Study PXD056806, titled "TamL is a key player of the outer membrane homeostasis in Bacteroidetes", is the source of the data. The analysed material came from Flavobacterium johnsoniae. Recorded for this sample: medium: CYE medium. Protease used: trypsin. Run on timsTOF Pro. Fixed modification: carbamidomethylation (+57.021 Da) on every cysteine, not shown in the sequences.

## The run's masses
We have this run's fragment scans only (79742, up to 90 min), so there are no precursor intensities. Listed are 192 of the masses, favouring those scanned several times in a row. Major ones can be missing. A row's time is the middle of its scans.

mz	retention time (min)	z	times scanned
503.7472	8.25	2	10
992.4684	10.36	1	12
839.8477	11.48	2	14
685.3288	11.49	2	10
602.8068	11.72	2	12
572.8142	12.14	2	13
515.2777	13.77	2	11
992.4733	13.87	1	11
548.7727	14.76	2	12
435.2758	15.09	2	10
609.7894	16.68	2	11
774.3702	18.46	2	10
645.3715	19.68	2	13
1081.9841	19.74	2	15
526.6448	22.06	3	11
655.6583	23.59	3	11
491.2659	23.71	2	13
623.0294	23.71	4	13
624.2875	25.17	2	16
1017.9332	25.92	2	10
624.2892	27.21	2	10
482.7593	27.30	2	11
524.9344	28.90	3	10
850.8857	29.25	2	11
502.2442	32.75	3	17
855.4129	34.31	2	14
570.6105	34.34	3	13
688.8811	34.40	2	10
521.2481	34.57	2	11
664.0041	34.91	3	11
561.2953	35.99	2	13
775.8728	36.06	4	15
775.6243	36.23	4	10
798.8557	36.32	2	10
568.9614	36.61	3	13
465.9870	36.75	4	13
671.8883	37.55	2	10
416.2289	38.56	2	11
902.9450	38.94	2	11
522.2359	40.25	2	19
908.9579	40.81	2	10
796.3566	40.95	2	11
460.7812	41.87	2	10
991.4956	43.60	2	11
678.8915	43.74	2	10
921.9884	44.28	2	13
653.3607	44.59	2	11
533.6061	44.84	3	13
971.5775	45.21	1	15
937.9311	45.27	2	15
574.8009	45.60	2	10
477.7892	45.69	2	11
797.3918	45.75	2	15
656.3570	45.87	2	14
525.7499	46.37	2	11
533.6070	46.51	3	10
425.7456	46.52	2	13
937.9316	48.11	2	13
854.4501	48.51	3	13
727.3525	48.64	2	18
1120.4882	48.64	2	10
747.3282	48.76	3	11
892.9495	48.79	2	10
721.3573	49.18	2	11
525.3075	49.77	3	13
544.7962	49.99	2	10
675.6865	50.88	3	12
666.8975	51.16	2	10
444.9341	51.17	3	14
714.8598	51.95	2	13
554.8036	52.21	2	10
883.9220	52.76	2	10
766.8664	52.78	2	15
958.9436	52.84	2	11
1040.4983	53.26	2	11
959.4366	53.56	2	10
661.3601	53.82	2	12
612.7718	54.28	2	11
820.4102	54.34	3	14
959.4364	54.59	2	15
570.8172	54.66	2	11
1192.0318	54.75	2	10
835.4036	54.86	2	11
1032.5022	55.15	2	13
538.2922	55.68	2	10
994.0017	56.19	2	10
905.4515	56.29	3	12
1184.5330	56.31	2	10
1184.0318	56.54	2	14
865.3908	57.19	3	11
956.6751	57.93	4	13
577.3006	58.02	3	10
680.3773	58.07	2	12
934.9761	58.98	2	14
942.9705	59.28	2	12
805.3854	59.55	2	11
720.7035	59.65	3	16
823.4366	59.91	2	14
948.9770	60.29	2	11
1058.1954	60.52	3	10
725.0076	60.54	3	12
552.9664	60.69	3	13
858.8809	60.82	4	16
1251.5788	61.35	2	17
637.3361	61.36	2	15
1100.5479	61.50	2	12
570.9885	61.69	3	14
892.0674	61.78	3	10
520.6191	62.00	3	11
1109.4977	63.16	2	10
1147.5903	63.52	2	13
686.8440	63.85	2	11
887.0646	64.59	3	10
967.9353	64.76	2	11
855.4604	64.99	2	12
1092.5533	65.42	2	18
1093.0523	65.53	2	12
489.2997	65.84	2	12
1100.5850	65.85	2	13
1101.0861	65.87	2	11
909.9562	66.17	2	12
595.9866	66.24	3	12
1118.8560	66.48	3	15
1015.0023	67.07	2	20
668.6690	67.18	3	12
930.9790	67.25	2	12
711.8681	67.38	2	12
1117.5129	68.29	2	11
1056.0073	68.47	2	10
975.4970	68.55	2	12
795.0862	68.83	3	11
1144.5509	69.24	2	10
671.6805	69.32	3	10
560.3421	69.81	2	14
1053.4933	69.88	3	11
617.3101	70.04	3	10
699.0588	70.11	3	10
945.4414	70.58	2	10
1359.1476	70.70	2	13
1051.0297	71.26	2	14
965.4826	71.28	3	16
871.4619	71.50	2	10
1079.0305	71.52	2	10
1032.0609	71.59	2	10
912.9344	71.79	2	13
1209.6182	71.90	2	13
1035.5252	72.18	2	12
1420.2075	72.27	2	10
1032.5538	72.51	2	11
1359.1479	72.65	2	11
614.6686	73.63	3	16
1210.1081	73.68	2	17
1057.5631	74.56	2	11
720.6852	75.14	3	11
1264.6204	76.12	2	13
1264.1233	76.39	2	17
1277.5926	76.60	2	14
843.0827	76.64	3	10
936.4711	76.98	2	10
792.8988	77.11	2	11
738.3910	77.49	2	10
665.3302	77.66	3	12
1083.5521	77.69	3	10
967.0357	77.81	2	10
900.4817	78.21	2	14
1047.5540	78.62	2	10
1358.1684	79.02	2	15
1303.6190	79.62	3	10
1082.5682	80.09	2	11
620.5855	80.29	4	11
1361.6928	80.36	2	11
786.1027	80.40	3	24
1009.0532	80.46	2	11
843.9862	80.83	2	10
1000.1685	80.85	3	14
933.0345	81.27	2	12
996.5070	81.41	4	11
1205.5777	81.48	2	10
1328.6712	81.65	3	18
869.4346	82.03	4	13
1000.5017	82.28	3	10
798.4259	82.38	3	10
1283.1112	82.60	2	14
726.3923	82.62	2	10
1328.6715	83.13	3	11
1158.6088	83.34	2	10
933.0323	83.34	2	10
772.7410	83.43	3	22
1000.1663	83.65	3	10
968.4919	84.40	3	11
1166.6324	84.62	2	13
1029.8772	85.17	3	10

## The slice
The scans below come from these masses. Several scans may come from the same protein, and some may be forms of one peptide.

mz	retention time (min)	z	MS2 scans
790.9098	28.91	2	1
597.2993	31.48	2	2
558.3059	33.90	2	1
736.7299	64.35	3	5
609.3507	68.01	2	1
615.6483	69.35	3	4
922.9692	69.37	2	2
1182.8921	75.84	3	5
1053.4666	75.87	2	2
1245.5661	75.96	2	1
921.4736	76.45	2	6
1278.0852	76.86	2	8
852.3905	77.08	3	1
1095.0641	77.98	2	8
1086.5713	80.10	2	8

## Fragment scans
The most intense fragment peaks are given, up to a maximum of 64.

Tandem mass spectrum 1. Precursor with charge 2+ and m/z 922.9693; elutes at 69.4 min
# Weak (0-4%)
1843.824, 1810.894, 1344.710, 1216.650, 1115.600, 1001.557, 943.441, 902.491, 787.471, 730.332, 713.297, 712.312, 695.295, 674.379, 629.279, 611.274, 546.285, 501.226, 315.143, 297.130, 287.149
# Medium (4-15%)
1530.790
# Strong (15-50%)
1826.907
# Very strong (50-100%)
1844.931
Explained peaks: y4+ 546.29; y5+ +K 674.38; y6+ +I 787.47; y7+ +D 902.49; y8+ +V 1001.56; y9+ +N 1115.60; y10+ +T 1216.65; y11+ +Q 1344.71; y12+ +W 1530.79; b2+ +QW 315.14; b3+ +W 501.23; b4+ +Q 629.28; b5+ +T 730.33; b7+ +NV 943.44; b2-H2O+ 297.13; b4-H2O+ 611.27; b5-H2O+ 712.31; b5-NH3+ 713.30; a2+ 287.15; precursor+ 1844.93
Candidate peptides:
1. QWWQTNVDIKELER 99%

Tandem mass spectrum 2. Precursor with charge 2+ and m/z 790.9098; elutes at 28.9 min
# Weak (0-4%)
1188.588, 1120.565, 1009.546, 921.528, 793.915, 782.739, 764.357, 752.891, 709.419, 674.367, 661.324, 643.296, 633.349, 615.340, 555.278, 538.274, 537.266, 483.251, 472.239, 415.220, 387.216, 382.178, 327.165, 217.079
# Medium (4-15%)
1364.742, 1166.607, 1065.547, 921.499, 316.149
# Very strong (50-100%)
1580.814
Explained peaks: y6+ 709.42; y8+ +PD 921.50; y10+ +GS 1065.55; y11+ +T 1166.61; y12++ +V 633.35; y13+ +V 1364.74; b2+ +SE 217.08; b3+ +V 316.15; b4+ +V 415.22; b12+ 1188.59; y13-NH3++ 674.37; b6-H2O+ 555.28; precursor+ 1580.81
Candidate peptides:
1. SEVVTGSPDKSTFVK 99%

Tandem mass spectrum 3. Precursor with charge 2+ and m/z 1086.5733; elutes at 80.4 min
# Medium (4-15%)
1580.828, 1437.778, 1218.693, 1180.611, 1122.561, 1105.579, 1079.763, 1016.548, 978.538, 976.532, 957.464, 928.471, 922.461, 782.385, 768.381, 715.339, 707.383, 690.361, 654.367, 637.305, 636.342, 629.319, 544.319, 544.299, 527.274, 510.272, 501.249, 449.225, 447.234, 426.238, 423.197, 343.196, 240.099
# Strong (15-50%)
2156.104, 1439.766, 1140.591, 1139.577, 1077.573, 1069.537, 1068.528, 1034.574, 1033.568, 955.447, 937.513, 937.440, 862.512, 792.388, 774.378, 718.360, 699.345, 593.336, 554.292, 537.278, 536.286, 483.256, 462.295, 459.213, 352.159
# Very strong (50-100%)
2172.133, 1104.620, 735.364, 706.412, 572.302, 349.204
Explained peaks: y3+ +TTK 349.20; y4+ +I 462.30; y5+ +M 593.34; y6+ +L 706.41; y8+ +GV 862.51; y9+ +N 976.53; y10+ +G 1033.57; y11+ +A 1104.62; y14+ +GYL 1437.78; b6+ 459.21; b7+ +L 572.30; b8+ +Y 735.36; b9+ +G 792.39; b10+ +Y 955.45; b11+ +L 1068.53; b12+ +A 1139.58; y10-NH3+ 1016.55; y11-NH3++ 544.30; b7-H2O+ 554.29; b9-H2O+ 774.38; b10-H2O+ 937.44; precursor-H2O++ 1077.57; precursor+ 2172.13; int ASAL 343.20; y10+ 13C 1034.57; b11+ 13C 1069.54
Candidate peptides:
1. GATASALYGYLAGNGVLMITTK 99%

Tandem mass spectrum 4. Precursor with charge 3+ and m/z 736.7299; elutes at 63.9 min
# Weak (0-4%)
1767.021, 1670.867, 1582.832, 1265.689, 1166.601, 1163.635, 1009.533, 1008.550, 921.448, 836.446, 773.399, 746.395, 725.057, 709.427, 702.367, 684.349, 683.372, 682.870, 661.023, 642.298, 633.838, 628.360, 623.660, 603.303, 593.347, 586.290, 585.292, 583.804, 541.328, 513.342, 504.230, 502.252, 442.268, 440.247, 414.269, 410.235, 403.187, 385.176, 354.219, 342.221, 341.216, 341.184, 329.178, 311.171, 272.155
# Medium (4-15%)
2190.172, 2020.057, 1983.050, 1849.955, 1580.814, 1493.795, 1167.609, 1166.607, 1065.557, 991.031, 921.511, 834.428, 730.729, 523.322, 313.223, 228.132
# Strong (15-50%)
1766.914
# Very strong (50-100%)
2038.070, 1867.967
Against scan 2, this peptide measures about 627.36 Da heavier. Shared peaks include scan 2's y6+, y8+, y10+ and y11+.
Explained peaks: y6+ 709.43; y8+ +PD 921.51; y9+ +S 1008.55; y10+ +G 1065.56; y11+ +T 1166.61; y11++ 583.80; y12+ +V 1265.69; y13++ +V 682.87; y14+ +E 1493.80; y15+ +S 1580.81; y16++ +S 834.43; y17+ +V 1766.91; y18+ +T 1867.97; y19++ +I 991.03; y19+++ 661.02; y20+ +G 2038.07; b3+ +GLG 228.13; b4+ +I 341.22; b5+ +T 442.27; b6+ +V 541.33; b7+ +S 628.36; y18-H2O+ 1849.96; y20-H2O+ 2020.06; b6-H2O+ 523.32; a4+ 313.22; a5+ 414.27; a6+ 513.34; precursor-H2O+++ 730.73; int PDK 341.18
Candidate peptides:
1. GLGITVSSEVVTGSPDKSTFVK 99%

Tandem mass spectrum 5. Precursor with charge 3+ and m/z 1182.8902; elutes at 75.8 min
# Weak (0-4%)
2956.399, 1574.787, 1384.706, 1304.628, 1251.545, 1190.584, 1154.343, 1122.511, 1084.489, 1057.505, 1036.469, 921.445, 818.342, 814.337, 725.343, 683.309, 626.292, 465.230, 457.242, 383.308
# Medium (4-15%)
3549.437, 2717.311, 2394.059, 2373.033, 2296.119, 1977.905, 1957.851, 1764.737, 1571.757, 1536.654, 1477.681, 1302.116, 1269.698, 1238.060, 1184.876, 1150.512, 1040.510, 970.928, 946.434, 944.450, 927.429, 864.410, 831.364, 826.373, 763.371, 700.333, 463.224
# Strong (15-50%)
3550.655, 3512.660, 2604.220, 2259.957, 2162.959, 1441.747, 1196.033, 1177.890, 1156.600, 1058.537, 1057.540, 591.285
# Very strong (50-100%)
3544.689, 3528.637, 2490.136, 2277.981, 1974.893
Explained peaks: y5+ 463.22; y6+ +Q 591.29; y8+ +TA 763.37; y9+ +T 864.41; y10+ +G 921.45; y11+ +D 1036.47; y12+ +N 1150.51; y13+ +T 1251.55; y13++ 626.29; y14++ +N 683.31; y16+ +GN 1536.65; y18+ +NN 1764.74; y20+ +PI 1974.89; y22+ +GM 2162.96; y23+ +D 2277.98; y24++ +I 1196.03; y25+ +V 2490.14; y26++ +I 1302.12; b5+ 457.24; b7+ +NE 700.33; b8+ +M 831.36; b9+ +L 944.45; b10+ +I 1057.54; b11+ +V 1156.60; b12+ +I 1269.70; b13+ +D 1384.71; b14+ +G 1441.75; b22+ 2296.12; b29+ 2956.40; y20-NH3+ 1957.85; y23-H2O+ 2259.96; y24-H2O+ 2373.03; b8-NH3+ 814.34; b9-NH3+ 927.43; b10-NH3+ 1040.51
Candidate peptides:
1. AIGQSNEMLIVIDGMPINNGNNTNDGTTAQSSGGR 99%

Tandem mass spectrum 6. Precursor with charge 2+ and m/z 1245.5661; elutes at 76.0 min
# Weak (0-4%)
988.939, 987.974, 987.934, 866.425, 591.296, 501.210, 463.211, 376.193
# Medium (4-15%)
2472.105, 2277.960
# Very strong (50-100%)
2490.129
Explained peaks: y4+ 376.19; y6+ +QS 591.30; y20++ 987.93; y23+ +DGM 2277.96; precursor+ 2490.13
Candidate peptides:
1. VIDGMPINNGNNTNDGTTAQSSGGR 60%
2. anything else 40%

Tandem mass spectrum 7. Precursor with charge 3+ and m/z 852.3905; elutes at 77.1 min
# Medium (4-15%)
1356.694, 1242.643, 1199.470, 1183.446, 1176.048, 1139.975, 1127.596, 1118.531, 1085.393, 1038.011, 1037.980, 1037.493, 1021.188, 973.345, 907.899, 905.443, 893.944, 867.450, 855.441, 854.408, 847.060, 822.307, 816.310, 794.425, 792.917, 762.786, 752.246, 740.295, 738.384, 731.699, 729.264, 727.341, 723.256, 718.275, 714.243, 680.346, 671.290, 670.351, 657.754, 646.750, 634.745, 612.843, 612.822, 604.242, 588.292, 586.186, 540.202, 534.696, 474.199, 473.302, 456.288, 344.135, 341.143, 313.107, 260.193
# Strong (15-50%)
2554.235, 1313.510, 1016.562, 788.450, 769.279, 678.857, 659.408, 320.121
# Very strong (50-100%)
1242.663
Explained peaks: y2+ +LK 260.19; y4+ +NV 473.30; y6+ +SV 659.41; y7+ +E 788.45; y9+ +DI 1016.56; y11+ +PE 1242.66; y12+ +N 1356.69; y12++ 678.86; y14++ +DI 792.92; y16++ +AM 893.94; y20++ 1118.53; y21++ +D 1176.05; b3+ +GFD 320.12; b5+ +YG 540.20; b7+ +NN(+0.98) 769.28; b11+ 1199.47; b12+ +N 1313.51; y4-NH3+ 456.29; y10-H2O+ 1127.60; y11-H2O++ 612.82; y12-NH3++ 670.35; b7-NH3+ 752.25; b8-H2O+ 822.31; int NPE 341.14; int MDIN 474.20; int PEDIES 671.29
Candidate peptides:
1. GFDYGNN(+0.98)AMDINPEDIESVNVLK 75%
2. GFDYGN(+0.98)NAMDINPEDIESVNVLK 20%
Too few site-determining ions to place the modification firmly.

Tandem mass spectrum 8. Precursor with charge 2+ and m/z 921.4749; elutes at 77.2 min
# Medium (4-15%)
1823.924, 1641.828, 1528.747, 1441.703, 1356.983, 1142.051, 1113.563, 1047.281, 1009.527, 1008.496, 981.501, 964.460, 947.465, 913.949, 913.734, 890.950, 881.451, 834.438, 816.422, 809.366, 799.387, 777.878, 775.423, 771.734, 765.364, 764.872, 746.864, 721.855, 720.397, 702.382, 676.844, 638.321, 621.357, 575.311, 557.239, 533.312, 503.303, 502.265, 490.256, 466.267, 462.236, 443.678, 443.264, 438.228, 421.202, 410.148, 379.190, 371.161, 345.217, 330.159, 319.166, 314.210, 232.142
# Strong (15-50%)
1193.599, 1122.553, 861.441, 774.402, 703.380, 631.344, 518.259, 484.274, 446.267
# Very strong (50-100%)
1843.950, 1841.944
Explained peaks: y2+ +GR 232.14; y4+ +TL 446.27; y5+ +E 575.31; y6+ +Q 703.38; y7+ +A 774.40; y8+ +S 861.44; y9+ +F 1008.50; y10+ +N 1122.55; y11+ +A 1193.60; y13+ +TF 1441.70; y14+ +S 1528.75; y14++ 764.87; y15+ +L 1641.83; b3+ +LSL 314.21; b7+ 720.40; b8+ +N 834.44; b9+ +F 981.50; b5-H2O+ 484.27; b6-H2O+ 631.34; b7-H2O+ 702.38; b8-H2O+ 816.42; b9-NH3+ 964.46; precursor+ 1841.94
Candidate peptides:
1. LSLSTFANFSAQETLGR 99%

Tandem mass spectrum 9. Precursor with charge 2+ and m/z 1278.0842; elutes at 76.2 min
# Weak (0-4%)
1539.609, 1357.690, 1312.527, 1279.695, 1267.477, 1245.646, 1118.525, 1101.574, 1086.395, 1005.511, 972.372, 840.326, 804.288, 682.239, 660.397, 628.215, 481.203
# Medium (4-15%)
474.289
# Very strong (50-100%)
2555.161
Explained peaks: y4+ 474.29; y6+ +SV 660.40; y12+ 1357.69; y20++ 1118.53; b12+ 1312.53; precursor+ 2555.16
Candidate peptides:
1. GFDYGNNAMDINPEDIESVN(+0.98)VLK 55%
2. anything else 45%

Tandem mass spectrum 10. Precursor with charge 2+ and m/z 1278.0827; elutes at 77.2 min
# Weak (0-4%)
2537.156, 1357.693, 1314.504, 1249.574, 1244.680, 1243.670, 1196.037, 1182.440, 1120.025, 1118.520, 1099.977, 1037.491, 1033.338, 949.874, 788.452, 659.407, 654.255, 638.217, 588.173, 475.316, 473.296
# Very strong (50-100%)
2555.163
Explained peaks: y6+ 659.41; y7+ +E 788.45; y12+ 1357.69; y20++ 1118.52; y22++ +FD 1249.57; b6+ 654.26; precursor+ 2555.16
Candidate peptides:
1. GFDYGNNAMDIN(+0.98)PEDIESVNVLK 45%
2. GFDYGNN(+0.98)AMDINPEDIESVNVLK 30%
3. anything else 25%
Too few site-determining ions to place the modification firmly.

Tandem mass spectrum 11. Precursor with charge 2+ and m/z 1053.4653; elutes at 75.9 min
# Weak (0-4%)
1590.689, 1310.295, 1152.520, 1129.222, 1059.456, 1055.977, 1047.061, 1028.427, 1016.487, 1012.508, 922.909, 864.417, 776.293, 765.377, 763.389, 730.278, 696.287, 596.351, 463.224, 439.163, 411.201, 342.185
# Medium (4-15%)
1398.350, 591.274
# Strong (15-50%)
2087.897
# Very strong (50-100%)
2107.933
Relative to scan 5, this peptide measures about 1440.73 Da lighter. Shared peaks include scan 5's y5+, y6+ and y9+.
Explained peaks: y5+ 463.22; y6+ +Q 591.27; y9+ +TTA 864.42; b3+ +MPI 342.19
Candidate peptides:
1. MPINNGNNTNDGTTAQSSGGR 60%
2. anything else 40%

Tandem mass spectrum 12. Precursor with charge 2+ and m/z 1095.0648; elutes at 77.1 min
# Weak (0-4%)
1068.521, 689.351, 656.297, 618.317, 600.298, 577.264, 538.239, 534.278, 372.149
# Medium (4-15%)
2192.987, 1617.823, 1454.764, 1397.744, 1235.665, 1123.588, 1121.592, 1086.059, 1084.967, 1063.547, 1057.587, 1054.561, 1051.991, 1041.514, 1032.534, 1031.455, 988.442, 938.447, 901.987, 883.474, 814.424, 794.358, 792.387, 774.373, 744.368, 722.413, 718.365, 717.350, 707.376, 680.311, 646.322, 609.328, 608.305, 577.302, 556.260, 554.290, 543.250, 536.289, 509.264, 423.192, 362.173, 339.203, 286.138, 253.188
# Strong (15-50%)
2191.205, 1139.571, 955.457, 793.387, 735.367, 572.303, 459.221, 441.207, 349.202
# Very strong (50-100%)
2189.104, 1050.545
Compared with scan 3, the neutral mass is about 16.98 Da heavier. Shared peaks include that scan's b6+, b7+, b8+, b9+, b10+, b11+, b12+ and y3+. Shifted by that mass: that scan's y10+ to 1050.55, y11+ to 1121.59, y14+ to 1454.76.
Explained peaks: y3+ +TTK 349.20; y5+ +M(+15.99)I 609.33; y6+ +L 722.41; y10+ 1050.55; y11+ +A 1121.59; y13+ +YL 1397.74; y14+ +G 1454.76; y15+ +Y 1617.82; b6+ 459.22; b7+ +L 572.30; b8+ +Y 735.37; b9+ +G 792.39; b10+ +Y 955.46; b11+ +L 1068.52; b12+ +A 1139.57; y10-H2O+ 1032.53; y11-CH4SO+ 1057.59; b6-H2O+ 441.21; b7-H2O+ 554.29; b8-H2O+ 717.35; b9-H2O+ 774.37; a8+ 707.38; precursor-H2O++ 1086.06; precursor+ 2189.10; int M(+15.99)IT 362.17
Candidate peptides:
1. GATASALYGYLAGN(+0.98)GVLM(+15.99)ITTK 80%
2. anything else 20%

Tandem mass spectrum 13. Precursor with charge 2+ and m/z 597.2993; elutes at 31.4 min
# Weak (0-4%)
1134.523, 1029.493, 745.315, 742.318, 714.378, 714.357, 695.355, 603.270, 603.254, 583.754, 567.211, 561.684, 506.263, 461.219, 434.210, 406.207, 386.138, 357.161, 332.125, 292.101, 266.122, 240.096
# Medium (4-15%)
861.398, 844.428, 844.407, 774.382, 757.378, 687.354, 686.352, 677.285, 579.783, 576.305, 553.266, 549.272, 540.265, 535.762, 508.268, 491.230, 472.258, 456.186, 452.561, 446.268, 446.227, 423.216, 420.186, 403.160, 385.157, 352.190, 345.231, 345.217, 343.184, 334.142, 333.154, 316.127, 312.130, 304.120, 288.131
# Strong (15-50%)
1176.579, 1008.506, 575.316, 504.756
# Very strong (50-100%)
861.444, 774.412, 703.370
Relative to scan 8, this peptide measures about 648.35 Da lighter. Shared peaks include scan 8's y4+, y5+, y6+, y7+, y8+ and y9+. Moved by the same mass: that scan's b9+ to 333.15 (b3+ here).
Explained peaks: y3+ +LGR 345.23; y4+ +T 446.27; y5+ +E 575.32; y6+ +Q 703.37; y6++ 352.19; y7+ +A 774.41; y8+ +S 861.44; y9+ +F 1008.51; y9++ 504.76; b3+ +ANF 333.15; b4+ +S 420.19; b5+ +A 491.23; y6-NH3+ 686.35; y6-H2O++ 343.18; y7-NH3+ 757.38; y8-NH3+ 844.41; y10-NH3++ 553.27; b3-NH3+ 316.13; b4-NH3+ 403.16
Candidate peptides:
1. ANFSAQETLGR 99%

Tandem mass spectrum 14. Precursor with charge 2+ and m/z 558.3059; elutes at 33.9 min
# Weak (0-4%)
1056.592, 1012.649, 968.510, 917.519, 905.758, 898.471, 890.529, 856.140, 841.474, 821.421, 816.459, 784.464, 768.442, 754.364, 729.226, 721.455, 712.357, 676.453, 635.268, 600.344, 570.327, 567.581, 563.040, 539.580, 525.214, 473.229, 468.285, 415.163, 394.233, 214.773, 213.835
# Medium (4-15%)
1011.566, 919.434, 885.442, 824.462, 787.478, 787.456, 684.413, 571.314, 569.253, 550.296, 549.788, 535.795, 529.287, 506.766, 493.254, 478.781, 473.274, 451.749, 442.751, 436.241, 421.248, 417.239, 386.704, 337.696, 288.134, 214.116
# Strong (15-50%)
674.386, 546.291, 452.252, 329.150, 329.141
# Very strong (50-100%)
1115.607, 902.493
Relative to scan 1, this peptide measures about 729.33 Da lighter. The peaks in common include that scan's y4+, y5+, y6+ and y7+. Shifted by that mass: scan 1's b7+ to 214.12 (b2+ here).
Explained peaks: y3+ +LER 417.24; y4+ +E 546.29; y5+ +K 674.39; y5++ 337.70; y6+ +I 787.46; y6++ 394.23; y7+ +D 902.49; y7++ 451.75; b2+ +NV 214.12; b3+ +D 329.14; b5+ +IK 570.33; y7-H2O++ 442.75; precursor-NH3++ 549.79; precursor+ 1115.61
Candidate peptides:
1. NVDIKELER 95%

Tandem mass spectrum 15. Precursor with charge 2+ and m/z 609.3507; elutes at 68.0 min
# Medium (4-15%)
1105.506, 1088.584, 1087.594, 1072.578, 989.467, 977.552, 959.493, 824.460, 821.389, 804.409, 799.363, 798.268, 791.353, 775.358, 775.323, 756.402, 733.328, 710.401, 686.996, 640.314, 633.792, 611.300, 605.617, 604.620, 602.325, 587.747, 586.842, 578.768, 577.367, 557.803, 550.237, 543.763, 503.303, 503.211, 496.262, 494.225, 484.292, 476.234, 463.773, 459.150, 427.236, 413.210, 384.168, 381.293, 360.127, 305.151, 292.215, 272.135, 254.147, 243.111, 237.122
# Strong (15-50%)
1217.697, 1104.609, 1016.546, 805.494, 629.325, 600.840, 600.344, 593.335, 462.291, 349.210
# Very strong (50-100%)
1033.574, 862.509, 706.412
Compared with scan 3, the neutral mass is about 954.45 Da lighter. Recurring here: scan 3's y3+, y4+, y5+, y6+, y8+, y10+ and y11+.
Explained peaks: y3+ +TTK 349.21; y4+ +I 462.29; y5+ +M 593.34; y6+ +L 706.41; y7+ +V 805.49; y8+ +G 862.51; y10+ +GN 1033.57; y11+ +A 1104.61; b5+ 413.21; b8+ +VLM 756.40; y10-NH3+ 1016.55; y11-NH3+ 1087.59; precursor-H2O++ 600.34; precursor-NH3++ 600.84; precursor+ 1217.70; int AGN 243.11
Candidate peptides:
1. LAGNGVLMITTK 99%

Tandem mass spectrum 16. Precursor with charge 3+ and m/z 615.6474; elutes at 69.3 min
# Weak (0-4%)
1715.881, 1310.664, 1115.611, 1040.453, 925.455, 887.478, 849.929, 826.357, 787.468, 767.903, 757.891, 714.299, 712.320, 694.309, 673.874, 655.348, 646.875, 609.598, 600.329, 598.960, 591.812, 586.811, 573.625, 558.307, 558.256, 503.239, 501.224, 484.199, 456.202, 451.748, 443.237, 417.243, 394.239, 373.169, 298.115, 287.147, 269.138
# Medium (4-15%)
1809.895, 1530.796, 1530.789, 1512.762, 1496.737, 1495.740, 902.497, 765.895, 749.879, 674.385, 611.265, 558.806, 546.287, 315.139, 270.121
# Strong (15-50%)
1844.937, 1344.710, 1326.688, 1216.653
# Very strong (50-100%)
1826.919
Same neutral mass as scan 1, at another charge and at about the same time. The peaks in common include that scan's y4+, y5+, y6+, y7+, y9+, y10+, y11+ and y12+.
Explained peaks: y3+ +LER 417.24; y4+ +E 546.29; y5+ +K 674.39; y6+ +I 787.47; y6++ 394.24; y7+ +D 902.50; y7++ 451.75; y9+ +NV 1115.61; y9++ 558.31; y10+ +T 1216.65; y11+ +Q 1344.71; y12+ +W 1530.79; y12++ 765.90; b2+ +QW 315.14; b3+ +W 501.22; y7-NH3++ 443.24; y10-NH3++ 600.33; y11-H2O+ 1326.69; y12-H2O+ 1512.76; y13-H2O++ 849.93; b2-NH3+ 298.12; b3-NH3+ 484.20; b4-H2O+ 611.27; b5-H2O+ 712.32; b6-H2O+ 826.36; b8-H2O+ 1040.45; a2+ 287.15; precursor+ 1844.94; int WW 373.17; y9++ 13C 558.81
Candidate peptides:
1. QWWQTNVDIKELER 99%

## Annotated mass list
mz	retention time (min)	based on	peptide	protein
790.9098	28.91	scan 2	SEVVTGSPDKSTFVK	SusC-like TonB-dependent receptor (A5FMY7)
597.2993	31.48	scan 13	ANFSAQETLGR	SusC-like TonB-dependent receptor (A5FMY7)
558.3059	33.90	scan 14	NVDIKELER	SusC-like TonB-dependent receptor (A5FMY7)
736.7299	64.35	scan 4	GLGITVSSEVVTGSPDKSTFVK	SusC-like TonB-dependent receptor (A5FMY7)
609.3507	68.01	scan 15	LAGNGVLMITTK	SusC-like TonB-dependent receptor (A5FMY7)
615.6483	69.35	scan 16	QWWQTNVDIKELER	SusC-like TonB-dependent receptor (A5FMY7)
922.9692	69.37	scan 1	QWWQTNVDIKELER	SusC-like TonB-dependent receptor (A5FMY7)
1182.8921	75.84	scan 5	AIGQSNEMLIVIDGMPINNGNNTNDGTTAQSSGGR	SusC-like TonB-dependent receptor (A5FMY7)
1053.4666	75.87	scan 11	MPINNGNNTNDGTTAQSSGGR (uncertain)	SusC-like TonB-dependent receptor (A5FMY7), if the peptide is right
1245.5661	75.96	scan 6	VIDGMPINNGNNTNDGTTAQSSGGR (uncertain)	SusC-like TonB-dependent receptor (A5FMY7), if the peptide is right
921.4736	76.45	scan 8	LSLSTFANFSAQETLGR	SusC-like TonB-dependent receptor (A5FMY7)
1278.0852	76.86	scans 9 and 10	GFDYGNNAMDINPEDIESVN(+0.98)VLK (uncertain)	SusC-like TonB-dependent receptor (A5FMY7), if the peptide is right
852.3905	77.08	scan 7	GFDYGNN(+0.98)AMDINPEDIESVNVLK (site uncertain)	SusC-like TonB-dependent receptor (A5FMY7)
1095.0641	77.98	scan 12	GATASALYGYLAGN(+0.98)GVLM(+15.99)ITTK (uncertain)	SusC-like TonB-dependent receptor (A5FMY7), if the peptide is right
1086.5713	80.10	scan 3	GATASALYGYLAGNGVLMITTK	SusC-like TonB-dependent receptor (A5FMY7)

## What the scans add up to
- Scans 1, 2, 3, 4, 5, 7, 8, 13, 14, 15 and 16: 10 peptides of SusC-like TonB-dependent receptor (Fjoh_0403, A5FMY7). These scans cover residues 172-251, 258-279, 413-429 and 444-457 of its 1083 residues. Scans 6, 9, 10, 11 and 12 may belong here too.